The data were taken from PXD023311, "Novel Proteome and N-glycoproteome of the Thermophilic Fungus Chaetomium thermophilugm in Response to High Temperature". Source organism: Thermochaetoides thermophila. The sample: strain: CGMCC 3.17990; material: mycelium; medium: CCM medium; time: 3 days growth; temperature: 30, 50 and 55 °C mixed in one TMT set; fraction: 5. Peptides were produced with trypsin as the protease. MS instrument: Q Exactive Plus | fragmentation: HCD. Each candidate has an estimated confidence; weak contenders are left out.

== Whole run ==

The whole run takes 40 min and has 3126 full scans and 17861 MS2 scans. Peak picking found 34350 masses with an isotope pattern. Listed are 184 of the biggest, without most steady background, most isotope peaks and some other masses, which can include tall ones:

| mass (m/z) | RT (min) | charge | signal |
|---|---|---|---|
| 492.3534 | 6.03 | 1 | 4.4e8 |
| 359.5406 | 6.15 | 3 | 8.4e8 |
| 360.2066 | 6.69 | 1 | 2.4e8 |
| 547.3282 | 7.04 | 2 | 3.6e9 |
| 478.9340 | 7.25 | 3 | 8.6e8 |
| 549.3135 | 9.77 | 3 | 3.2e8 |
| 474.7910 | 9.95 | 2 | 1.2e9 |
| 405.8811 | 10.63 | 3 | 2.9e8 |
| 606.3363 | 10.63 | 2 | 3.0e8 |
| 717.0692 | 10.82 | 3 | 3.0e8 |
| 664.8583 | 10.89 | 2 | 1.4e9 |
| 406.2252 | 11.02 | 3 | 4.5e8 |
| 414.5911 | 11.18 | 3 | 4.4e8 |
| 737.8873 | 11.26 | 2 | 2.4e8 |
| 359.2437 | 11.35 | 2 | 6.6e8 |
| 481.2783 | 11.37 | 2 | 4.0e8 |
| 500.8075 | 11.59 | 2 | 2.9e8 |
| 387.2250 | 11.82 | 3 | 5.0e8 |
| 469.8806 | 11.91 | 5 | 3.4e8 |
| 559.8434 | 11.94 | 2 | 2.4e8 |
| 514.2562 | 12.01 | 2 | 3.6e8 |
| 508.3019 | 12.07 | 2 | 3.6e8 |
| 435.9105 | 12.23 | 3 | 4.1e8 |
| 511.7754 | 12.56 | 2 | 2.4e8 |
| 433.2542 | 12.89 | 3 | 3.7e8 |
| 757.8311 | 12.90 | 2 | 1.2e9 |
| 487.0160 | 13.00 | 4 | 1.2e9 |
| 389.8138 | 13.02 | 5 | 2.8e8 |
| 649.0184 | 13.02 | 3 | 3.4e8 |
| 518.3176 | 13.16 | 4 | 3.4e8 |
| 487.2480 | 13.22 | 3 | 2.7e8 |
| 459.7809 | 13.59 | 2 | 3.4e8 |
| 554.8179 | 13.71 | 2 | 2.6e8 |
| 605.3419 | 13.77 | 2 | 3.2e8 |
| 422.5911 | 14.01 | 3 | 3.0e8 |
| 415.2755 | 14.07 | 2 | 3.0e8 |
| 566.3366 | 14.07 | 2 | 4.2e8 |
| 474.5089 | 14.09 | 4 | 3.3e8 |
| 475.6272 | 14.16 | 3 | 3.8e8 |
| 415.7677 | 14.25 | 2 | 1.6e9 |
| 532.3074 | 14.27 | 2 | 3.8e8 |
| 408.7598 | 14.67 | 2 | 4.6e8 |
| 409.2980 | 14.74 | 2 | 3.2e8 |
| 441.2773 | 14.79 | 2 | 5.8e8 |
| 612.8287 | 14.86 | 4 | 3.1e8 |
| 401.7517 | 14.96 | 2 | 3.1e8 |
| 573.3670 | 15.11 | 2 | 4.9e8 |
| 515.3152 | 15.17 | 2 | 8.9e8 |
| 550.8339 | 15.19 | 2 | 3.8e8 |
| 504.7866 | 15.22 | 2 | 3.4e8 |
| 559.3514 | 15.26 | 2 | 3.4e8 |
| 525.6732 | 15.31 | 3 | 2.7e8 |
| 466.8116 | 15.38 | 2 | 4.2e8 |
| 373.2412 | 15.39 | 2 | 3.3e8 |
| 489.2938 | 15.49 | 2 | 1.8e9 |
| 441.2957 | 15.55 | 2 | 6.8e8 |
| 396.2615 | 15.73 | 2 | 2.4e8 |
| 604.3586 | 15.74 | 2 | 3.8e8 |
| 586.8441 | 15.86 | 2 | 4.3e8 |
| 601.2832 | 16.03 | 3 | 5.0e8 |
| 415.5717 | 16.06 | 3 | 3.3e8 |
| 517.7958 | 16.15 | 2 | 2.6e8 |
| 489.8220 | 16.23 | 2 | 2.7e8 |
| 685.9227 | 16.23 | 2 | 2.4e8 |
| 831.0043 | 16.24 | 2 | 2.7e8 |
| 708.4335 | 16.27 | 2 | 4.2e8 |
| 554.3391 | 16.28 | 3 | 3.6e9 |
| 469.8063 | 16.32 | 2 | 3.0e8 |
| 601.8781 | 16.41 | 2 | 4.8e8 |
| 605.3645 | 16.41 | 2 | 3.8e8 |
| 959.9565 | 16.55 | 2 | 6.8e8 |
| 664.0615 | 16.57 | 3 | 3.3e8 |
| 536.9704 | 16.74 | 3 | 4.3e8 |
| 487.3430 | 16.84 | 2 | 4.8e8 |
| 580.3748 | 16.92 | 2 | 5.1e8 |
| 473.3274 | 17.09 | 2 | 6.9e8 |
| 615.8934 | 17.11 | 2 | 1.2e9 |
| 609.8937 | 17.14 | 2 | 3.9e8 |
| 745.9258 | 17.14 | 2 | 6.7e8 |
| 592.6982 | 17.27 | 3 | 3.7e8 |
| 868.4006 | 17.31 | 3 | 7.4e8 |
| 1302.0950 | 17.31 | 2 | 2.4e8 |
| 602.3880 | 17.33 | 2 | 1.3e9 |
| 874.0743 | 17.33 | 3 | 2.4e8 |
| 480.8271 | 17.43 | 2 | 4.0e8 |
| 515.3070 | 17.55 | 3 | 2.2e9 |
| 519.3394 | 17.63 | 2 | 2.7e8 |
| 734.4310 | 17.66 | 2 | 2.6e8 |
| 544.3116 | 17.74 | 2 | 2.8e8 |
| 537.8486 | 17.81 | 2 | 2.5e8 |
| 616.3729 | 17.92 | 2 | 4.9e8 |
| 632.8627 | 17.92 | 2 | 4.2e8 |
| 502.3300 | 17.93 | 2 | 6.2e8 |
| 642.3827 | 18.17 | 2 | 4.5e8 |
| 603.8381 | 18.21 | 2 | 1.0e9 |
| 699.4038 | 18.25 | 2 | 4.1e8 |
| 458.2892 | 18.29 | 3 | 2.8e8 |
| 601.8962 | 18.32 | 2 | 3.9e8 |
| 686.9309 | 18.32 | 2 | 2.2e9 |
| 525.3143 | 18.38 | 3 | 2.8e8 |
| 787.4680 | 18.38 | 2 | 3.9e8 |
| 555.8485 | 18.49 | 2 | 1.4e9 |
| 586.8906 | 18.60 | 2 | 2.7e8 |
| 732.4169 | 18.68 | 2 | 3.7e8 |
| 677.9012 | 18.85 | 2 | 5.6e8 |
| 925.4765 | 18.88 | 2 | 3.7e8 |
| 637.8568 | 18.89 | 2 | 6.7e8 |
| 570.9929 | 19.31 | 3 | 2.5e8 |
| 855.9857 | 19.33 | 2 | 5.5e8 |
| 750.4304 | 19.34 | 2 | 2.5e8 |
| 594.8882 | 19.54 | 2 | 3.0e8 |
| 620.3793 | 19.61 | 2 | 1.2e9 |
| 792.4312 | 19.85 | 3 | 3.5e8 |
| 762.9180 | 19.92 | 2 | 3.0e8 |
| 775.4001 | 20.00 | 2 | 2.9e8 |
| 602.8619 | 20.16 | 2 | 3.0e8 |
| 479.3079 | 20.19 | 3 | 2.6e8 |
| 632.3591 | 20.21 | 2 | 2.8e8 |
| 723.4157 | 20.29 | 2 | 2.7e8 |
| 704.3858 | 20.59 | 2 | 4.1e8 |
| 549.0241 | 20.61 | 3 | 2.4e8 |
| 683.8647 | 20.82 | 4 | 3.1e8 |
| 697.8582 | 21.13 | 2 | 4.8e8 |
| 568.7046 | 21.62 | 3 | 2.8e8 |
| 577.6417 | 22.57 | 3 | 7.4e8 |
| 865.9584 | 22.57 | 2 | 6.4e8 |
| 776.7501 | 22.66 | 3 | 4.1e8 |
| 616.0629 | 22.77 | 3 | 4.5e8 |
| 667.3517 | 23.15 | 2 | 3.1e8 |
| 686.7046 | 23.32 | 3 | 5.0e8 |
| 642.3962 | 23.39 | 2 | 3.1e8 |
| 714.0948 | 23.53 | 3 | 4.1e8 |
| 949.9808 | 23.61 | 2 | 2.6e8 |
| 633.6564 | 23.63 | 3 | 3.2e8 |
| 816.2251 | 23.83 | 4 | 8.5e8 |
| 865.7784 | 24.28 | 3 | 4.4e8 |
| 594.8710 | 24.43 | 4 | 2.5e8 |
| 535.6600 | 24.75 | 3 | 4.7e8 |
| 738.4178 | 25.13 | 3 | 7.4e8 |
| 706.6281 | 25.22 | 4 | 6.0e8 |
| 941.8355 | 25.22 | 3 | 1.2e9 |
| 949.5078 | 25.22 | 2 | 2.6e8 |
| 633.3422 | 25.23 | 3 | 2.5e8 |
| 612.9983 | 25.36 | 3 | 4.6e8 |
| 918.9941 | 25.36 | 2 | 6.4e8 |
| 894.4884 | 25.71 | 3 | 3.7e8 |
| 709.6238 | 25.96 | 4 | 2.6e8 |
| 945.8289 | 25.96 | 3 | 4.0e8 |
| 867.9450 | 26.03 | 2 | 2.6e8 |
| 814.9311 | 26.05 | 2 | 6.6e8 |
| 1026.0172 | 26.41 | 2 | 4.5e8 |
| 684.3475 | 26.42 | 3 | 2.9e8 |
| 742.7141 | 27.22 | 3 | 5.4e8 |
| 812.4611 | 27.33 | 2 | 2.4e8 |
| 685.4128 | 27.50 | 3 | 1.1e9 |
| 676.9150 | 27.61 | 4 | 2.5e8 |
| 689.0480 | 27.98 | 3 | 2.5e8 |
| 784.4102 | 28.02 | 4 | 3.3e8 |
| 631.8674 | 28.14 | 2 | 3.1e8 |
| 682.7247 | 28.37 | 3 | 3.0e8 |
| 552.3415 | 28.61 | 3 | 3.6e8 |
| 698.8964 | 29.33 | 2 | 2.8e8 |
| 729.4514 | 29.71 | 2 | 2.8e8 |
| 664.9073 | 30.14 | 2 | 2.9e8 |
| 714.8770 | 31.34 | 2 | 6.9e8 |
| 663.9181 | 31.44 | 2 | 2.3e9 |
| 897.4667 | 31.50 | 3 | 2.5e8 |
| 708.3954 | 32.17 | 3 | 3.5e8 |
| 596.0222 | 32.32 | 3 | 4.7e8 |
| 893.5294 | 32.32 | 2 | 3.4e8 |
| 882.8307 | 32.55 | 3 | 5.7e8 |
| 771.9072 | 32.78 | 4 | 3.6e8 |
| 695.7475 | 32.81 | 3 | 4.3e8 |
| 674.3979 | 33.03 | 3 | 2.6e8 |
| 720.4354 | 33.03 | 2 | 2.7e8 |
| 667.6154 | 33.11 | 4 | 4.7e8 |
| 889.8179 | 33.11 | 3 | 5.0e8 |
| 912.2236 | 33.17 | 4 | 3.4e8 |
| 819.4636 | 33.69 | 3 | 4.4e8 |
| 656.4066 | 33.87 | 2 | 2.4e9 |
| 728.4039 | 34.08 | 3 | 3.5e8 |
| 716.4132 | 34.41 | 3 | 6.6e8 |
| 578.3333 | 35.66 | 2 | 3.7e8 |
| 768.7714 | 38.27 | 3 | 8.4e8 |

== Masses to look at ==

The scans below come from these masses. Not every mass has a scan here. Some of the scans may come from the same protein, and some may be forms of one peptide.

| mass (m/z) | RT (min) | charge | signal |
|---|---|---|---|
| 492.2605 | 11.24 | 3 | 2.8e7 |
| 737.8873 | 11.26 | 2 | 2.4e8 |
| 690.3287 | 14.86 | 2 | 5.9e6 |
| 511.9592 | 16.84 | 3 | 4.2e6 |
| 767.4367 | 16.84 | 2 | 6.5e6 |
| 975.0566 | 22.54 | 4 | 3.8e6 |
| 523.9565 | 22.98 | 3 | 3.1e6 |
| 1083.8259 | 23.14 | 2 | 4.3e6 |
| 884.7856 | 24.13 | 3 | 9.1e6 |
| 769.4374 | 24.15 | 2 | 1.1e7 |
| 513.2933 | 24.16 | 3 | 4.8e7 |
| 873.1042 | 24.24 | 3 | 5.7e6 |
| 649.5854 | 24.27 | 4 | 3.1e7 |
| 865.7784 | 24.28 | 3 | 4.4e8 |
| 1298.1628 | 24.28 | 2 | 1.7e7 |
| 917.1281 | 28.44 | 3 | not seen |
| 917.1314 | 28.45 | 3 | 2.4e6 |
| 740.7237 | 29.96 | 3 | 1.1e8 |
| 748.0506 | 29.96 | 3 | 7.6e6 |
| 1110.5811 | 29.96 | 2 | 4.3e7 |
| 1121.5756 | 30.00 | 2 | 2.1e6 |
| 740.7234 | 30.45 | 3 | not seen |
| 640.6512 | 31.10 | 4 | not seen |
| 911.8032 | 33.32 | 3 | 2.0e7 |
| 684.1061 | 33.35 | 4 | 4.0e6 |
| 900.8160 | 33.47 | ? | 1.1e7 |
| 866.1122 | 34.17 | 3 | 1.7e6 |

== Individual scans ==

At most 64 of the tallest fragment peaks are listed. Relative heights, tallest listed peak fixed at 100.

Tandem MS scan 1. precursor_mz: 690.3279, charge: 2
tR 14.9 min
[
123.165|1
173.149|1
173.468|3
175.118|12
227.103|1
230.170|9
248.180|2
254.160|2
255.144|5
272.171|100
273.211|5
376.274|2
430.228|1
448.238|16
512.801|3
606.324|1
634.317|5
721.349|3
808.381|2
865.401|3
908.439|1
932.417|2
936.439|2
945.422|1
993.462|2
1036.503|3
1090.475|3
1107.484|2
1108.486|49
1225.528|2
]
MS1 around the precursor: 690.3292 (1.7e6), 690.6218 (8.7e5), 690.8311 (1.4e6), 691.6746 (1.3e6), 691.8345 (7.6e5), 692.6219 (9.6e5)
Call: (tmt)-W(diox)WSSGAGDPR
How sure: probable, 90%
Annotated peaks: 175.118 = y1 | 230.170 = cleaved tag | 254.160 = y2-H2O | 255.144 = y2-NH3 | 272.171 = y2 | 448.238 = b1 | 606.324 = a2 | 634.317 = b2 | 721.349 = b3 | 808.381 = b4 | 865.401 = b5 | 908.439 = a6 | 932.417 = y9 | 936.439 = b6 | 993.462 = b7 | 1090.475 = b8-H2O | 1108.486 = b8

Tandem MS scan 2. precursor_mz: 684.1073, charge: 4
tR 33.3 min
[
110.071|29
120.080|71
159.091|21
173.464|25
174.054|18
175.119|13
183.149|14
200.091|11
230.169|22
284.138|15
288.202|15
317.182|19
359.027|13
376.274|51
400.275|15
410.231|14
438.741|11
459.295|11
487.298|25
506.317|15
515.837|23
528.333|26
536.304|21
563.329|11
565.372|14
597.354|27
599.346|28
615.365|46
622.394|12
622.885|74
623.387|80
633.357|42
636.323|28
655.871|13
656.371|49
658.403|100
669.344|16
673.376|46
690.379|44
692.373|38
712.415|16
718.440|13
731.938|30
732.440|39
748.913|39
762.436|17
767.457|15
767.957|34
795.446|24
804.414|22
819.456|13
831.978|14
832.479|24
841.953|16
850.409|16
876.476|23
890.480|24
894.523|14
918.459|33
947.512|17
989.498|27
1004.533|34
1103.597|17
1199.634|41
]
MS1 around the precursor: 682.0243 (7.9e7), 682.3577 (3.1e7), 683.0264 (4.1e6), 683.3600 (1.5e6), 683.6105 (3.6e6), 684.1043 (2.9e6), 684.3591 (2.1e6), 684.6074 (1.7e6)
Call: (tmt)-AVQSFGGAGVSQDTPLANMWAQIR
How sure: probable, 90%
Annotated peaks: 120.080 = imm F | 159.091 = imm W | 175.119 = y1 | 230.169 = cleaved tag | 288.202 = y2 | 400.275 = b2 | 487.298 = y4 | 528.333 = b3 | 597.354 = b4-H2O | 615.365 = b4 | 673.376 = y5 | 762.436 = b5 | 804.414 = y6 | 819.456 = b6 | 876.476 = b7 | 918.459 = y7 | 947.512 = b8 | 989.498 = y8 | 1004.533 = b9 | 1103.597 = b10 | 1199.634 = y10

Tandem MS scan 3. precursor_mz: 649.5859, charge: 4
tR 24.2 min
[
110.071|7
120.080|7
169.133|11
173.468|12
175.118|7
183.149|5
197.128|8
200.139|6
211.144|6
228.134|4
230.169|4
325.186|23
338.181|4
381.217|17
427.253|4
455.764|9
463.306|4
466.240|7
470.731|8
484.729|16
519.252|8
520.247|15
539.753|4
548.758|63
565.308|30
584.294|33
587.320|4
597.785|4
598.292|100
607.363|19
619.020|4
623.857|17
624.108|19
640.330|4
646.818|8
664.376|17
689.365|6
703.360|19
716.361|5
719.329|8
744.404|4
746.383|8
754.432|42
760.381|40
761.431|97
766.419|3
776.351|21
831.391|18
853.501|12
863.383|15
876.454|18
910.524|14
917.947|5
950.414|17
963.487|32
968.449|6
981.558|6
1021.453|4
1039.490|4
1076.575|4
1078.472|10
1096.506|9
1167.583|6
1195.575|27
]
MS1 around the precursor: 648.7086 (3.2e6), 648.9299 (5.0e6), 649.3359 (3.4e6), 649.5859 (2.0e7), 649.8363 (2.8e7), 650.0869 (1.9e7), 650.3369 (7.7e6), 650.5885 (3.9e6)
Call: (tmt)-DLEEDHAGVPLNISDPVVQYR
How sure: secure, 99%
Annotated peaks: 110.071 = imm H | 169.133 = int. VP-CO | 175.118 = y1 | 183.149 = int. PL-CO | 197.128 = int. VP | 200.139 = int. LN-CO | 211.144 = int. PL | 228.134 = int. LN | 230.169 = cleaved tag | 325.186 = int. PLN | 338.181 = y2 | 381.217 = y6(2+) | 466.240 = y3 | 484.729 = b6(2+) | 520.247 = b7(2+) | 539.753 = b8-H2O(2+) | 548.758 = b8(2+) | 565.308 = y4 | 587.320 = b3 | 598.292 = b9(2+) | 640.330 = int. PLNISD | 646.818 = b10(2+) | 664.376 = y5 | 703.360 = b11(2+) | 716.361 = b4 | 744.404 = y6-NH3 | 760.381 = b12(2+) | 761.431 = y6 | 831.391 = b5 | 876.454 = y7 | 917.947 = b15(2+) | 963.487 = y8 | 968.449 = b6 | 1039.490 = b7 | 1076.575 = y9 | 1096.506 = b8 | 1167.583 = a9 | 1195.575 = b9

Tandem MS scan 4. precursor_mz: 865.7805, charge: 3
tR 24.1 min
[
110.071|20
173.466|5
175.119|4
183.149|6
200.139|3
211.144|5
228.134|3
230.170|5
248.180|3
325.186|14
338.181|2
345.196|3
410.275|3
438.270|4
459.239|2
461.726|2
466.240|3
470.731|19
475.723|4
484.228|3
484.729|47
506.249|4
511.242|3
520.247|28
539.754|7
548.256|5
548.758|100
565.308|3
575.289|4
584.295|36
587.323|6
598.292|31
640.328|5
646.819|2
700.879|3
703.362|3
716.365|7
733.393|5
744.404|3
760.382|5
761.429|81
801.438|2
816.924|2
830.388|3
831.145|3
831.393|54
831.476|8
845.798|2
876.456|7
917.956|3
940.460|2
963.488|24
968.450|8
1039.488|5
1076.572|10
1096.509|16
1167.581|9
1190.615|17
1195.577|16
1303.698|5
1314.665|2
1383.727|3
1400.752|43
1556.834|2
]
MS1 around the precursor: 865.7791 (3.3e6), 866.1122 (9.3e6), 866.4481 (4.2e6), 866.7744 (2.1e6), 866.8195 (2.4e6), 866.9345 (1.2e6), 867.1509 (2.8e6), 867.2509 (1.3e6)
The same neutral mass as scan 3, at another charge and at about the same time. Recurring here: that scan's y1, y2, y3, y4, y6, y7, y8 and y9.
Call: (tmt)-DLEEDHAGVPLNISDPVVQYR
How sure: secure, 99%
Annotated peaks: 110.071 = imm H | 175.119 = y1 | 183.149 = int. PL-CO | 200.139 = int. LN-CO | 211.144 = int. PL | 228.134 = int. LN | 230.170 = cleaved tag | 325.186 = int. PLN | 338.181 = y2 | 345.196 = b1 | 438.270 = int. PLNI | 466.240 = y3 | 475.723 = b6-H2O(2+) | 484.729 = b6(2+) | 511.242 = b7-H2O(2+) | 520.247 = b7(2+) | 539.754 = b8-H2O(2+) | 548.758 = b8(2+) | 565.308 = y4 | 587.323 = b3 | 598.292 = b9(2+) | 640.328 = int. PLNISD | 646.819 = b10(2+) | 700.879 = y12(2+) | 703.362 = b11(2+) | 716.365 = b4 | 744.404 = y6-NH3 | 760.382 = b12(2+) | 761.429 = y6 | 816.924 = b13(2+) | 831.393 = b5 | 876.456 = y7 | 917.956 = b15(2+) | 940.460 = a6 | 963.488 = y8 | 968.450 = b6 | 1039.488 = b7 | 1076.572 = y9 | 1096.509 = b8 | 1167.581 = a9 | 1190.615 = y10 | 1195.577 = b9 | 1303.698 = y11 | 1383.727 = y12-NH3 | 1400.752 = y12 | 1556.834 = y14

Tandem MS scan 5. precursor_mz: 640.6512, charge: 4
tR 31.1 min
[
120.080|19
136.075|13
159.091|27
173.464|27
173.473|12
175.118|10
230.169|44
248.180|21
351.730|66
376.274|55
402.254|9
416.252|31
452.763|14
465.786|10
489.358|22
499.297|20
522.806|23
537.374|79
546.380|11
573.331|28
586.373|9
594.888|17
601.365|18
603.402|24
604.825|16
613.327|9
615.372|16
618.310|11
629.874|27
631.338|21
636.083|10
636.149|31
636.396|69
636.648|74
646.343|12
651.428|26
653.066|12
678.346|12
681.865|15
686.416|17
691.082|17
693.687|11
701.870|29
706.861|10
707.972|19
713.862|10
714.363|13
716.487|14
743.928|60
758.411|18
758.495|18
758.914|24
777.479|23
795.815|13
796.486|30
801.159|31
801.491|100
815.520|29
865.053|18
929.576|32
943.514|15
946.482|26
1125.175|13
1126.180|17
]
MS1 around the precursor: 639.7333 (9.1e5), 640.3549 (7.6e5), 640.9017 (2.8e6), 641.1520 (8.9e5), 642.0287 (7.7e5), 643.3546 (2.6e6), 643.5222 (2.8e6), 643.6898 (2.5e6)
Call: (tmt)-K(tmt)DEVNTLLDK(tmt)LNLK(tmt)
How sure: secure, 99%
Annotated peaks: 230.169 = cleaved tag | 351.730 = b2(2+) | 376.274 = y1 | 416.252 = b3(2+) | 465.786 = b4(2+) | 489.358 = y2 | 522.806 = b5(2+) | 537.374 = y5(2+) | 573.331 = b6(2+) | 586.373 = y3-NH3 | 594.888 = y6(2+) | 603.402 = y3 | 615.372 = b10(3+) | 629.874 = b7(2+) | 636.149 = p-H2O(4+) | 636.396 = p-NH3(4+) | 636.648 = p-NH3(4+) isotope | 651.428 = y7(2+) | 653.066 = b11(3+) | 686.416 = b8(2+) | 691.082 = b12(3+) | 707.972 = y8(2+) | 716.487 = y4 | 743.928 = b9(2+) | 758.495 = y9(2+) | 815.520 = y10(2+) | 865.053 = y11(2+) | 929.576 = y12(2+)

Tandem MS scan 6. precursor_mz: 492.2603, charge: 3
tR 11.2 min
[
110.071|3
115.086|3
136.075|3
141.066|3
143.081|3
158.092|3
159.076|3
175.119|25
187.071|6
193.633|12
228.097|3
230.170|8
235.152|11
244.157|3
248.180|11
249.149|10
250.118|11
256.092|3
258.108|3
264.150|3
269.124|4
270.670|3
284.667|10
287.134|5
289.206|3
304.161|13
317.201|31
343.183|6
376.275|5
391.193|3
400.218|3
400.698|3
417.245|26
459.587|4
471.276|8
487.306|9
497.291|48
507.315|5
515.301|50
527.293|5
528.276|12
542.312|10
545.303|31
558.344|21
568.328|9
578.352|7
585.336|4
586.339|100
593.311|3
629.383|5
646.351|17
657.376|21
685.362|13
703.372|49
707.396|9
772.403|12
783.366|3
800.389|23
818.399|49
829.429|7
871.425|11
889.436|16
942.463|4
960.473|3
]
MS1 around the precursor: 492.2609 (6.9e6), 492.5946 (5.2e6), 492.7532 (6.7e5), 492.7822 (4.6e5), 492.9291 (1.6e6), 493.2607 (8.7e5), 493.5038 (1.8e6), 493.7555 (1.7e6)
Call: (tmt)-SPTAADGTQLER
How sure: secure, 99%
Annotated peaks: 115.086 = int. AA-CO | 141.066 = int. GT-H2O | 143.081 = int. AA | 158.092 = y1-NH3 | 159.076 = int. GT | 175.119 = y1 | 187.071 = int. AD | 230.170 = cleaved tag | 258.108 = int. AAD | 264.150 = y4-H2O(2+) | 287.134 = y2-NH3 | 289.206 = a1 | 304.161 = y2 | 317.201 = b1 | 343.183 = y6-H2O(2+) | 400.218 = y3-NH3 | 400.698 = y7-H2O(2+) | 417.245 = y3 | 487.306 = a3 | 497.291 = b3-H2O | 515.301 = b3 | 527.293 = y4-H2O | 528.276 = y4-NH3 | 545.303 = y4 | 558.344 = a4 | 568.328 = b4-H2O | 586.339 = b4 | 629.383 = a5 | 646.351 = y5 | 657.376 = b5 | 685.362 = y6-H2O | 703.372 = y6 | 772.403 = b6 | 800.389 = y7-H2O | 818.399 = y7 | 829.429 = b7 | 871.425 = y8-H2O | 889.436 = y8 | 942.463 = y9-H2O | 960.473 = y9

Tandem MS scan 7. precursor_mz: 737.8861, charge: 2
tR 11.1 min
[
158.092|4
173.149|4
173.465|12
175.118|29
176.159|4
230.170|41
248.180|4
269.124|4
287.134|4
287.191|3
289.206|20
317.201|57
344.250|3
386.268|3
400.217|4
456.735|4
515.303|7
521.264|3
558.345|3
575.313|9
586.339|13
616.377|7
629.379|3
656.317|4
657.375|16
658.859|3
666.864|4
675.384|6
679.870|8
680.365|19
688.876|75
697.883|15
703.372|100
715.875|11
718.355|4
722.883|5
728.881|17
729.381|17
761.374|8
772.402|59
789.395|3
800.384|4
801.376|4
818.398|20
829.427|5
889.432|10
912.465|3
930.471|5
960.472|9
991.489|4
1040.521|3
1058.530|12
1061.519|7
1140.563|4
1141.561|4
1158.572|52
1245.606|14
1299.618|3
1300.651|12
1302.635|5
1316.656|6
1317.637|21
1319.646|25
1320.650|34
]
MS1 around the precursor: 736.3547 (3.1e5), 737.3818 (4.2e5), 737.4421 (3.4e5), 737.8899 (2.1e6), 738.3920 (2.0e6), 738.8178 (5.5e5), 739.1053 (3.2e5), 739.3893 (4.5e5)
The same neutral mass as scan 6, in a different charge state and at about the same time. Shared peaks include scan 6's b5, b6, b7, y1, y6, y7, y8 and y9.
Call: (tmt)-SPTAADGTQLER
How sure: secure, 99%
Annotated peaks: 158.092 = y1-NH3 | 175.118 = y1 | 230.170 = cleaved tag | 287.134 = y2-NH3 | 289.206 = a1 | 317.201 = b1 | 400.217 = y3-NH3 | 515.303 = b3 | 558.345 = a4 | 586.339 = b4 | 629.379 = a5 | 657.375 = b5 | 703.372 = y6 | 728.881 = p-H2O(2+) | 729.381 = p-H2O(2+) isotope | 772.402 = b6 | 800.384 = y7-H2O | 801.376 = y7-NH3 | 818.398 = y7 | 829.427 = b7 | 889.432 = y8 | 912.465 = b8-H2O | 930.471 = b8 | 960.472 = y9 | 1040.521 = b9-H2O | 1058.530 = b9 | 1061.519 = y10 | 1140.563 = y11-H2O | 1141.561 = y11-H2O isotope | 1158.572 = y11 | 1300.651 = b11

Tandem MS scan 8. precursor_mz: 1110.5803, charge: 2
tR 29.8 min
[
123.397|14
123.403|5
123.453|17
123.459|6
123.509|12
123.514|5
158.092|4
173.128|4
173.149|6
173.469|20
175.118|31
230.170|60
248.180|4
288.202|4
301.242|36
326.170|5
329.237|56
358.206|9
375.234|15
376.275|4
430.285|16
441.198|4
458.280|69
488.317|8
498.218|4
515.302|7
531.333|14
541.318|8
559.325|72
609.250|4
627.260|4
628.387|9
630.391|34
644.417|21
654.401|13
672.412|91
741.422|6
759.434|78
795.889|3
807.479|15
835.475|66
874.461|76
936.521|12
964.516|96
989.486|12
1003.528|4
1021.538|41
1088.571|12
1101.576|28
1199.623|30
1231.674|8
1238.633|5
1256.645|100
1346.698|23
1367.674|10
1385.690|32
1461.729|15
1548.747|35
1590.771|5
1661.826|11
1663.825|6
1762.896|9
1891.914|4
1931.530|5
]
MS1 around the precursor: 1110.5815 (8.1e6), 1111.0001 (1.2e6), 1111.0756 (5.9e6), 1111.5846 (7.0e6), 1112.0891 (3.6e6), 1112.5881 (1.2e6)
Call: (tmt)-VETLYEGPLDDEAAISIR
How sure: secure, 99%
Annotated peaks: 158.092 = y1-NH3 | 175.118 = y1 | 230.170 = cleaved tag | 288.202 = y2 | 301.242 = a1 | 326.170 = int. PLD | 329.237 = b1 | 358.206 = y3-NH3 | 375.234 = y3 | 430.285 = a2 | 441.198 = int. PLDD | 458.280 = b2 | 488.317 = y4 | 531.333 = a3 | 541.318 = b3-H2O | 559.325 = b3 | 630.391 = y6 | 644.417 = a4 | 654.401 = b4-H2O | 672.412 = b4 | 741.422 = y7-H2O | 759.434 = y7 | 807.479 = a5 | 835.475 = b5 | 874.461 = y8 | 936.521 = a6 | 964.516 = b6 | 989.486 = y9 | 1003.528 = b7-H2O | 1021.538 = b7 | 1101.576 = p-H2O(2+) | 1199.623 = y11 | 1231.674 = b9 | 1238.633 = y12-H2O | 1256.645 = y12 | 1346.698 = b10 | 1367.674 = y13-H2O | 1385.690 = y13 | 1461.729 = b11 | 1548.747 = y14 | 1590.771 = b12 | 1762.896 = y16 | 1891.914 = y17

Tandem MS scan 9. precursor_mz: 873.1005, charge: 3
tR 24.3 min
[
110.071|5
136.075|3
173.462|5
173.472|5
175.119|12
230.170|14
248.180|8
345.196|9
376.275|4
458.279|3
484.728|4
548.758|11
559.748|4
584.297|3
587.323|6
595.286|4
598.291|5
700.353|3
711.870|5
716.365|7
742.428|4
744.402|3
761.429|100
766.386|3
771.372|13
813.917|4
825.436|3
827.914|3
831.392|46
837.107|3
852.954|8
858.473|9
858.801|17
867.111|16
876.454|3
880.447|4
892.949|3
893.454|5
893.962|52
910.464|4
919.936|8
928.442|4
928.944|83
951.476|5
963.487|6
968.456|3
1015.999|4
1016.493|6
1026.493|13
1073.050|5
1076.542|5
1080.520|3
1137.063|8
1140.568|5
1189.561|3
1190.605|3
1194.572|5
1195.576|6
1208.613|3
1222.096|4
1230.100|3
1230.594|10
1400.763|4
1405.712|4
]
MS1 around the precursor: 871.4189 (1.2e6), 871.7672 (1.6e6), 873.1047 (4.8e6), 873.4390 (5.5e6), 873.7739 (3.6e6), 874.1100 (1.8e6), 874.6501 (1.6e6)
Call: no confident match

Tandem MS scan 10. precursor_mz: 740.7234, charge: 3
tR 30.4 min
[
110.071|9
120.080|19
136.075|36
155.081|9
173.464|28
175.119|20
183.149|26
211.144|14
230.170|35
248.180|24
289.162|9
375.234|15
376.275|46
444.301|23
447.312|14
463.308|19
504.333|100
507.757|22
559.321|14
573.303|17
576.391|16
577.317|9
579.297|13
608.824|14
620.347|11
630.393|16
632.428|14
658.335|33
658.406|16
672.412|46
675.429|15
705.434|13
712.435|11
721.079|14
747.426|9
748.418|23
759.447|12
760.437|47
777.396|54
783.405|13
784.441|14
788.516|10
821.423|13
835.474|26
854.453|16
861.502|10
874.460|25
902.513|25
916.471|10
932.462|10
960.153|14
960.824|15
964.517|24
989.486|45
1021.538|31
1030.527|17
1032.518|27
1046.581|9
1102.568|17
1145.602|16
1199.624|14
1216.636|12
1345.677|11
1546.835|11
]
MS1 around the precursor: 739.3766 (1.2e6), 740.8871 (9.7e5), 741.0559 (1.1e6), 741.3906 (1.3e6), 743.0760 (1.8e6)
Same neutral mass as scan 8, in a different charge state. Recurring here: that scan's b6, b7, y1, y3, y6, y8, y9 and y11.
Call: (tmt)-VETLYEGPLDDEAAISIR
How sure: secure, 99%
Annotated peaks: 136.075 = imm Y | 175.119 = y1 | 230.170 = cleaved tag | 375.234 = y3 | 630.393 = y6 | 672.412 = b4 | 835.474 = b5 | 874.460 = y8 | 964.517 = b6 | 989.486 = y9 | 1021.538 = b7 | 1102.568 = y10 | 1199.624 = y11

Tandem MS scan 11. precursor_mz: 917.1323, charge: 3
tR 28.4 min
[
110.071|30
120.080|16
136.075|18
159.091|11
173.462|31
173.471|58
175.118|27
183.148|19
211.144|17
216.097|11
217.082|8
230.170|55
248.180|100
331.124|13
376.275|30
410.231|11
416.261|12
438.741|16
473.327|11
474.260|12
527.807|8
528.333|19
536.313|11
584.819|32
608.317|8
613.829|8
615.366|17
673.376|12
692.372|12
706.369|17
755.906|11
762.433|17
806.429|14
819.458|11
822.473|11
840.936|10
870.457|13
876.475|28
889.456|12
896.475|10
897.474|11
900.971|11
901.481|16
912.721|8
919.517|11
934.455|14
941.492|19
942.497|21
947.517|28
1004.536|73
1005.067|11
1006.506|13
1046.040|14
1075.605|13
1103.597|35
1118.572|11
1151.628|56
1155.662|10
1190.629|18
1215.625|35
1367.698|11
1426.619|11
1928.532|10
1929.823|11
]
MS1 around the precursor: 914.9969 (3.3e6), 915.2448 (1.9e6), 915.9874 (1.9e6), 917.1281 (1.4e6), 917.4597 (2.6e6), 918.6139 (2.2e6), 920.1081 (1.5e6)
Relative to scan 2, this peptide measures about 15.97 Da heavier. Recurring here: that scan's b5, b6, b7, b8, b9, b10, y1 and y5. Shifted by that mass: scan 2's y7 to 934.455, y10 to 1215.625.
Call: (tmt)-AVQSFGGAGVSQDTPLANM(ox)WAQIR
How sure: secure, 99%
Annotated peaks: 120.080 = imm F | 159.091 = imm W | 175.118 = y1 | 230.170 = cleaved tag | 331.124 = int. SQD | 416.261 = y3 | 528.333 = b3 | 608.317 = y10(2+) | 615.366 = b4 | 673.376 = y5 | 762.433 = b5 | 819.458 = b6 | 870.457 = y7-CH4SO | 876.475 = b7 | 919.517 = a8 | 934.455 = y7 | 941.492 = y8-CH4SO | 942.497 = y8-CH4SO isotope | 947.517 = b8 | 1004.536 = b9 | 1075.605 = a10 | 1103.597 = b10 | 1118.572 = y9 | 1151.628 = y10-CH4SO | 1190.629 = b11 | 1215.625 = y10 | 1367.698 = y12-CH4SO

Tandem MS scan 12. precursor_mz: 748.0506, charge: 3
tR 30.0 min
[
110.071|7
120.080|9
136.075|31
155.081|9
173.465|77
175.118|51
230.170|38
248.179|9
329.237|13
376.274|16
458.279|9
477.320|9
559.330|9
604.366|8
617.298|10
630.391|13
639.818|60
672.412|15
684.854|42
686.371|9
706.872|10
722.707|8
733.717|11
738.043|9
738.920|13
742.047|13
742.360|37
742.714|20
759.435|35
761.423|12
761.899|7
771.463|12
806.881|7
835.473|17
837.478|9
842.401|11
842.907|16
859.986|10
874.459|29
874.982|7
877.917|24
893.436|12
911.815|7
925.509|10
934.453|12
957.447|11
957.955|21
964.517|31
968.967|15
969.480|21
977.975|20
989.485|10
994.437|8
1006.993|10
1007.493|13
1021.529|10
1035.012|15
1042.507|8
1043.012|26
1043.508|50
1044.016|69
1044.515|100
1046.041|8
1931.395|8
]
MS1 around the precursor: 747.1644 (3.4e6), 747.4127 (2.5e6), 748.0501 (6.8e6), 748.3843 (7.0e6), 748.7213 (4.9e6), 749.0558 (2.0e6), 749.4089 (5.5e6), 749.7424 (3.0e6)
Compared with scan 10, this peptide measures about 21.98 Da heavier. The peaks in common include scan 10's b4, b5, b6, b7, y1, y6 and y8.
Call: (tmt)-VETLYEGPLDDEAAISIR + a sodium ion in place of a proton (+21.982 Da) (site open)
How sure: probable, 90%
Annotated peaks: 136.075 = imm Y | 175.118 = y1 | 230.170 = cleaved tag | 329.237 = b1 | 458.279 = b2 | 559.330 = b3 | 630.391 = y6 | 639.818 = y12(2+) | 672.412 = b4 | 742.047 = p-H2O(3+) | 759.435 = y7 | 835.473 = b5 | 842.401 = y15(2+) | 842.907 = y15(2+) isotope | 874.459 = y8 | 957.447 = y17(2+) | 957.955 = y17(2+) isotope | 964.517 = b6 | 994.437 = y9-NH3 | 1021.529 = b7

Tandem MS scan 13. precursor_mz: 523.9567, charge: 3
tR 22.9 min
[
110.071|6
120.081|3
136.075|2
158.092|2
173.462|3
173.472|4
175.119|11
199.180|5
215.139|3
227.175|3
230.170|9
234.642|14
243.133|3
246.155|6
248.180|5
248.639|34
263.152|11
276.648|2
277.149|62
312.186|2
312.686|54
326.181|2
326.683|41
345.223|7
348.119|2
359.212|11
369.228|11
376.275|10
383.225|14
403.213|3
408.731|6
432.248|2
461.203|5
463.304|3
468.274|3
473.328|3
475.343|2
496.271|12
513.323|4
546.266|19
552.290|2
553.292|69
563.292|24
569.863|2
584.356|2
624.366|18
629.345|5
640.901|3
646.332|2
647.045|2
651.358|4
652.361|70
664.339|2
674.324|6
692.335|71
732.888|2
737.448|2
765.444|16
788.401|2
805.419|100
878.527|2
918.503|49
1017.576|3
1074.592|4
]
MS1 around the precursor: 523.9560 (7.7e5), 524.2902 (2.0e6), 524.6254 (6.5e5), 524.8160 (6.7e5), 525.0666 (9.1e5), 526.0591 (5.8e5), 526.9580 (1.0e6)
Call: (tmt)-EHGVILEW(diox)VAR
How sure: probable, 90%
Annotated peaks: 110.071 = imm H | 158.092 = y1-NH3 | 175.119 = y1 | 199.180 = int. IL-CO | 215.139 = int. LE-CO | 227.175 = int. IL | 230.170 = cleaved tag | 243.133 = int. LE | 246.155 = y2 | 248.639 = b2(2+) | 277.149 = b3(2+) | 326.683 = b4(2+) | 345.223 = y3 | 348.119 = int. EW(diox) | 359.212 = b1 | 383.225 = b5(2+) | 403.213 = y6(2+) | 461.203 = int. LEW(diox) | 468.274 = a2 | 496.271 = b2 | 546.266 = y4-NH3 | 553.292 = b3 | 563.292 = y4 | 624.366 = a4 | 652.361 = b4 | 674.324 = y5-H2O | 692.335 = y5 | 737.448 = a5 | 765.444 = b5 | 805.419 = y6 | 878.527 = b6 | 918.503 = y7 | 1017.576 = y8 | 1074.592 = y9

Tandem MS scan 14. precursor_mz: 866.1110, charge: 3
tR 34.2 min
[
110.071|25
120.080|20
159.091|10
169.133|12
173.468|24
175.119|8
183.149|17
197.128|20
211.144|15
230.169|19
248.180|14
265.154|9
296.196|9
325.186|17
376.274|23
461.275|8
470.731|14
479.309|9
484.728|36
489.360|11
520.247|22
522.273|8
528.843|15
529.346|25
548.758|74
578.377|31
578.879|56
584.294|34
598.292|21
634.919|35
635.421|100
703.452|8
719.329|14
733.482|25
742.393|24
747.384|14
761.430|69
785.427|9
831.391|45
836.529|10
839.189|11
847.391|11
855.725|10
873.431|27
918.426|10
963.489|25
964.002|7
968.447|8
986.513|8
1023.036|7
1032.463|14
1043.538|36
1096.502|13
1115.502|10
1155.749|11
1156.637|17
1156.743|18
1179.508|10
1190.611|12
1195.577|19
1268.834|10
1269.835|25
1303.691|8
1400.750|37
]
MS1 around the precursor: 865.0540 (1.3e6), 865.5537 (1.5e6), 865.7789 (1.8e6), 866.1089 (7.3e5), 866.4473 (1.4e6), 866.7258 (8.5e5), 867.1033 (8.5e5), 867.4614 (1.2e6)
Call: (tmt)-DLEEDHAGVPLNISDPVVQYR as its M+1 isotope
How sure: secure, 99%
Annotated peaks: 110.071 = imm H | 175.119 = y1 | 230.169 = cleaved tag | 296.196 = int. PVV | 325.186 = int. PLN | 484.728 = b6(2+) | 520.247 = b7(2+) | 548.758 = b8(2+) | 598.292 = b9(2+) | 761.430 = y6 | 831.391 = b5 | 963.489 = y8 | 968.447 = b6 | 1096.502 = b8 | 1190.611 = y10 | 1195.577 = b9 | 1303.691 = y11 | 1400.750 = y12

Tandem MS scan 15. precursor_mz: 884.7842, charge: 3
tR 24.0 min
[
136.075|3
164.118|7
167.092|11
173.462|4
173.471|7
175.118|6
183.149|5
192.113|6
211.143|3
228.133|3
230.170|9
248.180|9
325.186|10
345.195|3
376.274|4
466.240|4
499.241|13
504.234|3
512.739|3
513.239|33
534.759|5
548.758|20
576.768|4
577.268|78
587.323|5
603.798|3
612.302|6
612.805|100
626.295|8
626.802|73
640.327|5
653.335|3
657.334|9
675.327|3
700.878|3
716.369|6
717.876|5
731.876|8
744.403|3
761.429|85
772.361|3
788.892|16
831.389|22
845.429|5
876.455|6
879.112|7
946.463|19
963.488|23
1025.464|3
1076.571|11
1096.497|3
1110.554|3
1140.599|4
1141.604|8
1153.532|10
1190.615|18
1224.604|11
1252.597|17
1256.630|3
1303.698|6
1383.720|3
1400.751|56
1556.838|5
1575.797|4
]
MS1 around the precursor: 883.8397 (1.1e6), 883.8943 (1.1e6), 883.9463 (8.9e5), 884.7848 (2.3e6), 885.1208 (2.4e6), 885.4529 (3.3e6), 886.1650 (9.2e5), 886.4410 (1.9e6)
Against scan 4, this peptide measures about 57.01 Da heavier. Recurring here: scan 4's y7, y8, y9, y10, y11, y12, y12(2+) and y14. Moved by the same mass, divided by the ion's charge: scan 4's b6 to 1025.464, b6(2+) to 513.239, b7(2+) to 548.758, b8 to 1153.532, b8(2+) to 577.268.
Call: (tmt)-DLEEDH(cam)AGVPLNISDPVVQYR
How sure: probable, 90%
Annotated peaks: 136.075 = imm Y | 175.118 = y1 | 183.149 = int. PL-CO | 211.143 = int. PL | 228.133 = int. LN | 230.170 = cleaved tag | 325.186 = int. PLN | 345.195 = b1 | 466.240 = y3 | 504.234 = b6-H2O(2+) | 513.239 = b6(2+) | 548.758 = b7(2+) | 577.268 = b8(2+) | 587.323 = b3 | 626.802 = b9(2+) | 640.327 = int. PLNISD | 675.327 = b10(2+) | 700.878 = y12(2+) | 716.369 = b4 | 731.876 = b11(2+) | 744.403 = y6-NH3 | 761.429 = y6 | 788.892 = b12(2+) | 831.389 = b5 | 845.429 = b13(2+) | 876.455 = y7 | 879.112 = p-NH3(3+) | 946.463 = b15(2+) | 963.488 = y8 | 1025.464 = b6 | 1076.571 = y9 | 1153.532 = b8 | 1190.615 = y10 | 1224.604 = a9 | 1252.597 = b9 | 1303.698 = y11 | 1383.720 = y12-NH3 | 1400.751 = y12 | 1556.838 = y14

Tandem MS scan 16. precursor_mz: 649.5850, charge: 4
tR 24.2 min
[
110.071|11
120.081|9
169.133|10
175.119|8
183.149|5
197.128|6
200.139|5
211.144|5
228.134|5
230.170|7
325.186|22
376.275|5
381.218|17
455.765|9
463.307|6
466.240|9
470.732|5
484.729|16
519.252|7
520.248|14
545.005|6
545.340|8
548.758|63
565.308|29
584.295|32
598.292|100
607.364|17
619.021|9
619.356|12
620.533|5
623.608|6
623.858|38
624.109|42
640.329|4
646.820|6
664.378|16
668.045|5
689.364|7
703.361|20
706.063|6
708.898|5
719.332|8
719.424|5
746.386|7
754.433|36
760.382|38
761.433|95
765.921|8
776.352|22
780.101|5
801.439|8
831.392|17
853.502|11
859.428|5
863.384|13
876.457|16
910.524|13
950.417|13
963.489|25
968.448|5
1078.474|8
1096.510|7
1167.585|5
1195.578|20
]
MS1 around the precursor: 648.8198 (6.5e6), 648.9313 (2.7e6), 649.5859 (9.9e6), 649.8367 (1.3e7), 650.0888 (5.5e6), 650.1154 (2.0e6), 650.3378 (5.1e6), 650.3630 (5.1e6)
The same precursor as scan 3 and at about the same time. The peaks in common include that scan's y1, y3, y4, y5, y6, y6(2+), y7 and y8.
Call: (tmt)-DLEEDHAGVPLNISDPVVQYR
How sure: secure, 99%
Annotated peaks: 110.071 = imm H | 169.133 = int. VP-CO | 175.119 = y1 | 183.149 = int. PL-CO | 197.128 = int. VP | 200.139 = int. LN-CO | 211.144 = int. PL | 228.134 = int. LN | 230.170 = cleaved tag | 325.186 = int. PLN | 381.218 = y6(2+) | 466.240 = y3 | 484.729 = b6(2+) | 520.248 = b7(2+) | 548.758 = b8(2+) | 565.308 = y4 | 598.292 = b9(2+) | 640.329 = int. PLNISD | 646.820 = b10(2+) | 664.378 = y5 | 703.361 = b11(2+) | 760.382 = b12(2+) | 761.433 = y6 | 831.392 = b5 | 859.428 = y7-NH3 | 876.457 = y7 | 963.489 = y8 | 968.448 = b6 | 1096.510 = b8 | 1167.585 = a9 | 1195.578 = b9

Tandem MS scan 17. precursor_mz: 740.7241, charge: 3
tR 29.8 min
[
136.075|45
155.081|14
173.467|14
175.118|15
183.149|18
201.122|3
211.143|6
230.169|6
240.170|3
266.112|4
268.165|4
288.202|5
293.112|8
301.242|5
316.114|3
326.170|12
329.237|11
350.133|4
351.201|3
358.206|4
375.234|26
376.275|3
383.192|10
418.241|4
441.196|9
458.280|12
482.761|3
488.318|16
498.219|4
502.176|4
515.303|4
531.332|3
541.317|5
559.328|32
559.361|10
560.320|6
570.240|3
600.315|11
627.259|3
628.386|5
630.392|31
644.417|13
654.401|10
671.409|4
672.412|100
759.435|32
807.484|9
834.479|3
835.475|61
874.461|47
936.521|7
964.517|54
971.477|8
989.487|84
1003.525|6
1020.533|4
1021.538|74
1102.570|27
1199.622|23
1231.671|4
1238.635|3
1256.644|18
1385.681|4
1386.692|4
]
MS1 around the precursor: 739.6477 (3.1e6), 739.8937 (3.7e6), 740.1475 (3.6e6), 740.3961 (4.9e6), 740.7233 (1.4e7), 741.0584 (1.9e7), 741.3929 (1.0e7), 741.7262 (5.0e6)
Same precursor as scan 10. Shared peaks include scan 10's b7, y1, y3, y6, y8, y9, y10 and y11.
Call: (tmt)-VETLYEGPLDDEAAISIR
How sure: secure, 99%
Annotated peaks: 136.075 = imm Y | 155.081 = int. GP | 175.118 = y1 | 183.149 = int. PL-CO | 201.122 = int. IS | 211.143 = int. PL | 230.169 = cleaved tag | 268.165 = int. GPL | 288.202 = y2 | 293.112 = int. YE | 301.242 = a1 | 316.114 = int. DEA | 326.170 = int. PLD | 329.237 = b1 | 350.133 = int. YEG | 358.206 = y3-NH3 | 375.234 = y3 | 383.192 = int. GPLD | 441.196 = int. PLDD | 458.280 = b2 | 488.318 = y4 | 531.332 = a3 | 541.317 = b3-H2O | 559.328 = b3 | 570.240 = int. PLDDE | 600.315 = y11(2+) | 630.392 = y6 | 644.417 = a4 | 654.401 = b4-H2O | 672.412 = b4 | 759.435 = y7 | 807.484 = a5 | 835.475 = b5 | 874.461 = y8 | 936.521 = a6 | 964.517 = b6 | 971.477 = y9-H2O | 989.487 = y9 | 1003.525 = b7-H2O | 1021.538 = b7 | 1102.570 = y10 | 1199.622 = y11 | 1231.671 = b9 | 1238.635 = y12-H2O | 1256.644 = y12 | 1385.681 = y13 | 1386.692 = y13 isotope

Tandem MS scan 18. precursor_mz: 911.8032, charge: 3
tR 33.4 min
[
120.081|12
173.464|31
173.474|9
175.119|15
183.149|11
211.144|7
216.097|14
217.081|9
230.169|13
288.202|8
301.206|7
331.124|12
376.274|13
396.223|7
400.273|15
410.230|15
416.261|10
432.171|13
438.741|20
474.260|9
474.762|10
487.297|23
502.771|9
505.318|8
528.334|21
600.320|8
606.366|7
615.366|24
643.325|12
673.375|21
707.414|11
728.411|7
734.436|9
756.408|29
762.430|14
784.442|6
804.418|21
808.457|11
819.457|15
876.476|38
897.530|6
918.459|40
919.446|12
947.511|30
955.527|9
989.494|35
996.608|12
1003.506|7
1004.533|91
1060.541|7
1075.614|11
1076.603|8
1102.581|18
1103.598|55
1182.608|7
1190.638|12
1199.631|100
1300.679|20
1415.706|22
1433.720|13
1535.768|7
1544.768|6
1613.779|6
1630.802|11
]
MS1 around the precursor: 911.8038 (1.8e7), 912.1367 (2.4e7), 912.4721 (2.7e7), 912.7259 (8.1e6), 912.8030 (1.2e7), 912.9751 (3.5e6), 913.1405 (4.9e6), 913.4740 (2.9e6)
The same neutral mass as scan 2, in a different charge state and at about the same time. Shared peaks include that scan's y1, y2, y4, y5, y6, y7, y8 and y10.
Call: (tmt)-AVQSFGGAGVSQDTPLANMWAQIR
How sure: secure, 99%
Annotated peaks: 120.081 = imm F | 175.119 = y1 | 183.149 = int. PL-CO | 211.144 = int. PL | 216.097 = int. QS | 217.081 = int. DT | 230.169 = cleaved tag | 288.202 = y2 | 301.206 = b1 | 331.124 = int. SQD | 396.223 = int. PLAN | 400.273 = b2 | 416.261 = y3 | 432.171 = int. NMW | 487.297 = y4 | 528.334 = b3 | 600.320 = y10(2+) | 615.366 = b4 | 673.375 = y5 | 734.436 = a5 | 762.430 = b5 | 804.418 = y6 | 819.457 = b6 | 876.476 = b7 | 918.459 = y7 | 947.511 = b8 | 989.494 = y8 | 1004.533 = b9 | 1075.614 = a10 | 1102.581 = y9 | 1103.598 = b10 | 1182.608 = y10-NH3 | 1190.638 = b11 | 1199.631 = y10 | 1300.679 = y11 | 1415.706 = y12 | 1433.720 = b13 | 1613.779 = y14-NH3 | 1630.802 = y14

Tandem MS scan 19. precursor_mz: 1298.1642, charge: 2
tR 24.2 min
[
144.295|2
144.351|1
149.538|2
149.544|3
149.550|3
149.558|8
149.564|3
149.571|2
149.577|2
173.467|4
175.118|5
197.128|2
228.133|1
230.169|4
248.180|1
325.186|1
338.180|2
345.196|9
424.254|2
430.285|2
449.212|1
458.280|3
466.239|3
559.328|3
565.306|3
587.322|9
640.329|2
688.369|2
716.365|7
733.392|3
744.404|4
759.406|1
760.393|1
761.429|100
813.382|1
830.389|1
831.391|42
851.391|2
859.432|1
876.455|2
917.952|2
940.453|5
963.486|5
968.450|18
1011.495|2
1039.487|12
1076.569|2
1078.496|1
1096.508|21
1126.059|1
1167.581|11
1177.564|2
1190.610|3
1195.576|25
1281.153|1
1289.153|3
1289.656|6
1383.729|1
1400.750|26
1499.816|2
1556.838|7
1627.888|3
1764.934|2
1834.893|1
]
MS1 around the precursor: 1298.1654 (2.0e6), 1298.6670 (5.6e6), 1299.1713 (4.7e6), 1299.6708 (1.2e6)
Same neutral mass as scan 3, in a different charge state and at about the same time. Shared peaks include scan 3's y1, y2, y3, y4, y6, y7, y8 and y9.
Call: (tmt)-DLEEDHAGVPLNISDPVVQYR
How sure: secure, 99%
Annotated peaks: 175.118 = y1 | 197.128 = int. VP | 228.133 = int. LN | 230.169 = cleaved tag | 325.186 = int. PLN | 338.180 = y2 | 345.196 = b1 | 424.254 = int. VPLN | 430.285 = a2 | 449.212 = y3-NH3 | 458.280 = b2 | 466.239 = y3 | 559.328 = a3 | 565.306 = y4 | 587.322 = b3 | 640.329 = int. PLNISD | 688.369 = a4 | 716.365 = b4 | 744.404 = y6-NH3 | 761.429 = y6 | 813.382 = b5-H2O | 831.391 = b5 | 859.432 = y7-NH3 | 876.455 = y7 | 917.952 = b15(2+) | 940.453 = a6 | 963.486 = y8 | 968.450 = b6 | 1011.495 = a7 | 1039.487 = b7 | 1076.569 = y9 | 1078.496 = b8-H2O | 1096.508 = b8 | 1126.059 = y20(2+) | 1167.581 = a9 | 1177.564 = b9-H2O | 1190.610 = y10 | 1195.576 = b9 | 1289.153 = p-H2O(2+) | 1289.656 = p-NH3(2+) | 1383.729 = y12-NH3 | 1400.750 = y12 | 1499.816 = y13 | 1556.838 = y14 | 1627.888 = y15 | 1764.934 = y16 | 1834.893 = b15

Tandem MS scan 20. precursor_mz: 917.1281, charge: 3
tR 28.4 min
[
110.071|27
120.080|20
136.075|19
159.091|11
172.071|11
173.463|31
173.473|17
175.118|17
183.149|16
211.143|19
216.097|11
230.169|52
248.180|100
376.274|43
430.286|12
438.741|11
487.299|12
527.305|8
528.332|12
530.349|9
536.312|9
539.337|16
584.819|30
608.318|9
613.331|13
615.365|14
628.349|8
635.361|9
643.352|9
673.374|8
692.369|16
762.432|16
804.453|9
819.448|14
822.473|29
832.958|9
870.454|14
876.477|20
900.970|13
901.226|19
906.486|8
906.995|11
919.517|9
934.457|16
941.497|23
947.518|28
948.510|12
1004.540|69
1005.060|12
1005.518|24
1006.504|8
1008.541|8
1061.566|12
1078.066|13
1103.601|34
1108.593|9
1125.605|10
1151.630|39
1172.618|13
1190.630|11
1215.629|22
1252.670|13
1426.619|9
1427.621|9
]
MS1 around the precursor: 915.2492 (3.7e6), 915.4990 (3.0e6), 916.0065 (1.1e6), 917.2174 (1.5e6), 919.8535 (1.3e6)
The same precursor as scan 11 and at about the same time. Recurring here: that scan's b9, b10, b11, y1, y5, y7, y10 and y10(2+).
Call: (tmt)-AVQSFGGAGVSQDTPLANM(ox)WAQIR
How sure: probable, 90%
Annotated peaks: 120.080 = imm F | 159.091 = imm W | 175.118 = y1 | 230.169 = cleaved tag | 487.299 = y4 | 528.332 = b3 | 608.318 = y10(2+) | 615.365 = b4 | 673.374 = y5 | 762.432 = b5 | 819.448 = b6 | 870.454 = y7-CH4SO | 876.477 = b7 | 919.517 = a8 | 934.457 = y7 | 941.497 = y8-CH4SO | 947.518 = b8 | 1004.540 = b9 | 1103.601 = b10 | 1151.630 = y10-CH4SO | 1172.618 = b11-H2O | 1190.630 = b11 | 1215.629 = y10 | 1252.670 = y11-CH4SO

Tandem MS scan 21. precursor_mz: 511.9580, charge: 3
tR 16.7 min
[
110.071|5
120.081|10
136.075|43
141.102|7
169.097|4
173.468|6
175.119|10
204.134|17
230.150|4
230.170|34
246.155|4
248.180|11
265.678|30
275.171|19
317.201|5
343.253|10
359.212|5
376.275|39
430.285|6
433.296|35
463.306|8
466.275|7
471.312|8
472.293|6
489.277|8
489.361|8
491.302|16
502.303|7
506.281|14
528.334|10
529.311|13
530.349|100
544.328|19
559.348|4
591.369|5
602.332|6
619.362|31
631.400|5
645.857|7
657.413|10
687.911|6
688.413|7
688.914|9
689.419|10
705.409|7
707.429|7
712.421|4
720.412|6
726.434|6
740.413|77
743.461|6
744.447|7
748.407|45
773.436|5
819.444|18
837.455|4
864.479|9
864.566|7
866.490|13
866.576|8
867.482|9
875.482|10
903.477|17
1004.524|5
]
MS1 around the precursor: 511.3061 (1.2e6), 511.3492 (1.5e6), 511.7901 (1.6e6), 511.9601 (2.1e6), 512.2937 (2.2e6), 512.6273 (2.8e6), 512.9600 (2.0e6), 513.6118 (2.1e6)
Call: (tmt)-IQGPN(deam)YTPGK(tmt)
How sure: probable, 85%
Close rivals: (tmt)-IQ(deam)GPNYTPGK(tmt) [outside chance, 15%]
The peaks do not settle the modification site.
Annotated peaks, assuming the first: 136.075 = imm Y | 230.170 = cleaved tag | 265.678 = y3(2+) | 343.253 = b1 | 376.275 = y1 | 433.296 = y2 | 471.312 = b2 | 506.281 = p-NH3(3+) | 528.334 = b3 | 530.349 = y3 | 631.400 = y4 | 712.421 = a5 | 740.413 = b5 | 875.482 = a6 | 903.477 = b6 | 1004.524 = b7

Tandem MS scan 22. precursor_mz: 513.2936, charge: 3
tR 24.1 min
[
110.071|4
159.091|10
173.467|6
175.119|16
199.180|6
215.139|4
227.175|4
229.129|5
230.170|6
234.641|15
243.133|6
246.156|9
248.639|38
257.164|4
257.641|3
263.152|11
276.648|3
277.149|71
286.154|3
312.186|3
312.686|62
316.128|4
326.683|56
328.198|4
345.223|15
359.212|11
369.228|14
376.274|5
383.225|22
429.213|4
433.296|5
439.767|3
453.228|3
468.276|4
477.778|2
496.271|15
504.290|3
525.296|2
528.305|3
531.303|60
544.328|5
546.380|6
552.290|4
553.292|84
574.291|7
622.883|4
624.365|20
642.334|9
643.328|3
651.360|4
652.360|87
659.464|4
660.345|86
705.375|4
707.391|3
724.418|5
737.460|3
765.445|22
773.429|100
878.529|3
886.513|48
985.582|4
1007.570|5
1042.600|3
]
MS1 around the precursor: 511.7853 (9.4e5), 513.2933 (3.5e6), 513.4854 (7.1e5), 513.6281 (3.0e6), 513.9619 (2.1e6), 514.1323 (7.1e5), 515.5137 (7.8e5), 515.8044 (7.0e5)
Compared with scan 13, the neutral mass is about 31.99 Da lighter. Shared peaks include that scan's b4, b4(2+), b5, b5(2+), b6, y1, y2 and y3. Shifted by that mass: scan 13's y4 to 531.303, y5 to 660.345, y6 to 773.429, y7 to 886.513, y8 to 985.582.
Call: (tmt)-EHGVILEWVAR
How sure: secure, 99%
Annotated peaks: 110.071 = imm H | 159.091 = imm W | 175.119 = y1 | 199.180 = int. IL-CO | 215.139 = int. LE-CO | 227.175 = int. IL | 229.129 = y2-NH3 | 230.170 = cleaved tag | 243.133 = int. LE | 246.156 = y2 | 248.639 = b2(2+) | 257.641 = y4-NH3(2+) | 277.149 = b3(2+) | 286.154 = int. WV | 316.128 = int. EW | 326.683 = b4(2+) | 328.198 = y3-NH3 | 345.223 = y3 | 359.212 = b1 | 383.225 = b5(2+) | 429.213 = int. LEW | 439.767 = b6(2+) | 468.276 = a2 | 496.271 = b2 | 504.290 = b7(2+) | 525.296 = a3 | 531.303 = y4 | 553.292 = b3 | 624.365 = a4 | 642.334 = y5-H2O | 652.360 = b4 | 660.345 = y5 | 765.445 = b5 | 773.429 = y6 | 878.529 = b6 | 886.513 = y7 | 985.582 = y8 | 1007.570 = b7 | 1042.600 = y9

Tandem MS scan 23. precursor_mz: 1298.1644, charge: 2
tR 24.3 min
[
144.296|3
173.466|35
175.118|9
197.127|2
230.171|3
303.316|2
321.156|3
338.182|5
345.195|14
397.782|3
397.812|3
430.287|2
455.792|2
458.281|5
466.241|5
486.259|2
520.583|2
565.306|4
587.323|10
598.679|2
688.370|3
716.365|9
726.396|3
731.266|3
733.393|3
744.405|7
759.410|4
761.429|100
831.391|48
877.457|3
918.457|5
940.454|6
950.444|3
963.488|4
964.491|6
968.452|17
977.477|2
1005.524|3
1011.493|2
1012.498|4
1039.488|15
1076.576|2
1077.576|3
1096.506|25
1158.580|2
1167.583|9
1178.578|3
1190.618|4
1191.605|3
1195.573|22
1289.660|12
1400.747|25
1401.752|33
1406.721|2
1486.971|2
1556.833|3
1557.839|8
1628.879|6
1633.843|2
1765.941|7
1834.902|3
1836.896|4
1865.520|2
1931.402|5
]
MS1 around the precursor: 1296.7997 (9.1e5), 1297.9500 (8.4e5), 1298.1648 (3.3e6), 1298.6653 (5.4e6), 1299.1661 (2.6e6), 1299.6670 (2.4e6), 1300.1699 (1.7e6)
The same neutral mass as scan 3, at another charge and at about the same time. The peaks in common include scan 3's b9, y1, y2, y3, y4, y6, y8 and y9.
Call: (tmt)-DLEEDHAGVPLNISDPVVQYR
How sure: secure, 99%
Annotated peaks: 175.118 = y1 | 197.127 = int. VP | 230.171 = cleaved tag | 321.156 = y2-NH3 | 338.182 = y2 | 345.195 = b1 | 430.287 = a2 | 458.281 = b2 | 466.241 = y3 | 565.306 = y4 | 587.323 = b3 | 688.370 = a4 | 716.365 = b4 | 744.405 = y6-NH3 | 761.429 = y6 | 831.391 = b5 | 940.454 = a6 | 950.444 = b6-H2O | 963.488 = y8 | 968.452 = b6 | 1011.493 = a7 | 1039.488 = b7 | 1076.576 = y9 | 1077.576 = y9 isotope | 1096.506 = b8 | 1167.583 = a9 | 1190.618 = y10 | 1195.573 = b9 | 1289.660 = p-NH3(2+) | 1400.747 = y12 | 1401.752 = y12 isotope | 1556.833 = y14 | 1834.902 = b15

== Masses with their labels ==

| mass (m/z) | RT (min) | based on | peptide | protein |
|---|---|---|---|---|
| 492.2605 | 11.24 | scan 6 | (tmt)-SPTAADGTQLER | Elongation factor 2 (G0S5T7) |
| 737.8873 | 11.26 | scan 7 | (tmt)-SPTAADGTQLER | Elongation factor 2 (G0S5T7) |
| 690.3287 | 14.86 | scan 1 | (tmt)-W(diox)WSSGAGDPR | Dehydrogenase-like protein (G0S7S4) |
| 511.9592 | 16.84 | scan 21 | (tmt)-IQGPN(deam)YTPGK(tmt) (site uncertain) | Elongation factor 2 (G0S5T7) |
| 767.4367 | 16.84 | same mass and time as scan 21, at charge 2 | (tmt)-IQGPN(deam)YTPGK(tmt) (site uncertain) | Elongation factor 2 (G0S5T7) |
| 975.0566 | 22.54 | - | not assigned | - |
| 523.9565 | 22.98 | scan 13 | (tmt)-EHGVILEW(diox)VAR | Dehydrogenase-like protein (G0S7S4) |
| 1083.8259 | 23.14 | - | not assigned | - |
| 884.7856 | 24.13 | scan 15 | (tmt)-DLEEDH(cam)AGVPLNISDPVVQYR | Elongation factor 2 (G0S5T7) |
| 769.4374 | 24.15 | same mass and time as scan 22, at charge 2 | (tmt)-EHGVILEWVAR | Dehydrogenase-like protein (G0S7S4) |
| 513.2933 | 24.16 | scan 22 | (tmt)-EHGVILEWVAR | Dehydrogenase-like protein (G0S7S4) |
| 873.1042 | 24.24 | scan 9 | not assigned | - |
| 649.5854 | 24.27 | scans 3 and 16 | (tmt)-DLEEDHAGVPLNISDPVVQYR | Elongation factor 2 (G0S5T7) |
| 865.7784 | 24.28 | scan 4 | (tmt)-DLEEDHAGVPLNISDPVVQYR | Elongation factor 2 (G0S5T7) |
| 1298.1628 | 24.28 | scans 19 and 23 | (tmt)-DLEEDHAGVPLNISDPVVQYR | Elongation factor 2 (G0S5T7) |
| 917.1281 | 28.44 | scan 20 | (tmt)-AVQSFGGAGVSQDTPLANM(ox)WAQIR | Dehydrogenase-like protein (G0S7S4) |
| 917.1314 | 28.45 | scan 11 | (tmt)-AVQSFGGAGVSQDTPLANM(ox)WAQIR | Dehydrogenase-like protein (G0S7S4) |
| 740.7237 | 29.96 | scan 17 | (tmt)-VETLYEGPLDDEAAISIR | Elongation factor 2 (G0S5T7) |
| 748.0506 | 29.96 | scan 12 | (tmt)-VETLYEGPLDDEAAISIR and a sodium ion in place of a proton (+21.982 Da), position not fixed by the fragments | Elongation factor 2 (G0S5T7) |
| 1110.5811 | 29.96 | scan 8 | (tmt)-VETLYEGPLDDEAAISIR | Elongation factor 2 (G0S5T7) |
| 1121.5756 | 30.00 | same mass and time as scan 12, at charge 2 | (tmt)-VETLYEGPLDDEAAISIR with a sodium ion in place of a proton (+21.982 Da); the site is not settled | Elongation factor 2 (G0S5T7) |
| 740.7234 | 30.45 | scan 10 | (tmt)-VETLYEGPLDDEAAISIR | Elongation factor 2 (G0S5T7) |
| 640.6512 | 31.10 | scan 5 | (tmt)-K(tmt)DEVNTLLDK(tmt)LNLK(tmt) | Elongation factor 2 (G0S5T7) |
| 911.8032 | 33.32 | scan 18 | (tmt)-AVQSFGGAGVSQDTPLANMWAQIR | Dehydrogenase-like protein (G0S7S4) |
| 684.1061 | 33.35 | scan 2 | (tmt)-AVQSFGGAGVSQDTPLANMWAQIR | Dehydrogenase-like protein (G0S7S4) |
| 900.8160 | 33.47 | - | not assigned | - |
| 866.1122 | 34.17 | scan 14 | (tmt)-DLEEDHAGVPLNISDPVVQYR as its M+1 isotope | Elongation factor 2 (G0S5T7) |

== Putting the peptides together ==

- Scans 1, 2, 11, 13, 18, 20 and 22: 3 peptides of Dehydrogenase-like protein (CTHT_0028640, G0S7S4, Chaetomium thermophilum). These scans cover residues 178-187, 308-318 and 367-390 of its 454 residues.
- Scans 3, 4, 5, 6, 7, 8, 10, 12, 14, 15, 16, 17, 19, 21 and 23: 5 peptides of Elongation factor 2 (CTHT_0033570, G0S5T7, Chaetomium thermophilum). These scans cover residues 262-273, 295-308, 355-372, 415-424 and 546-566 of its 845 residues.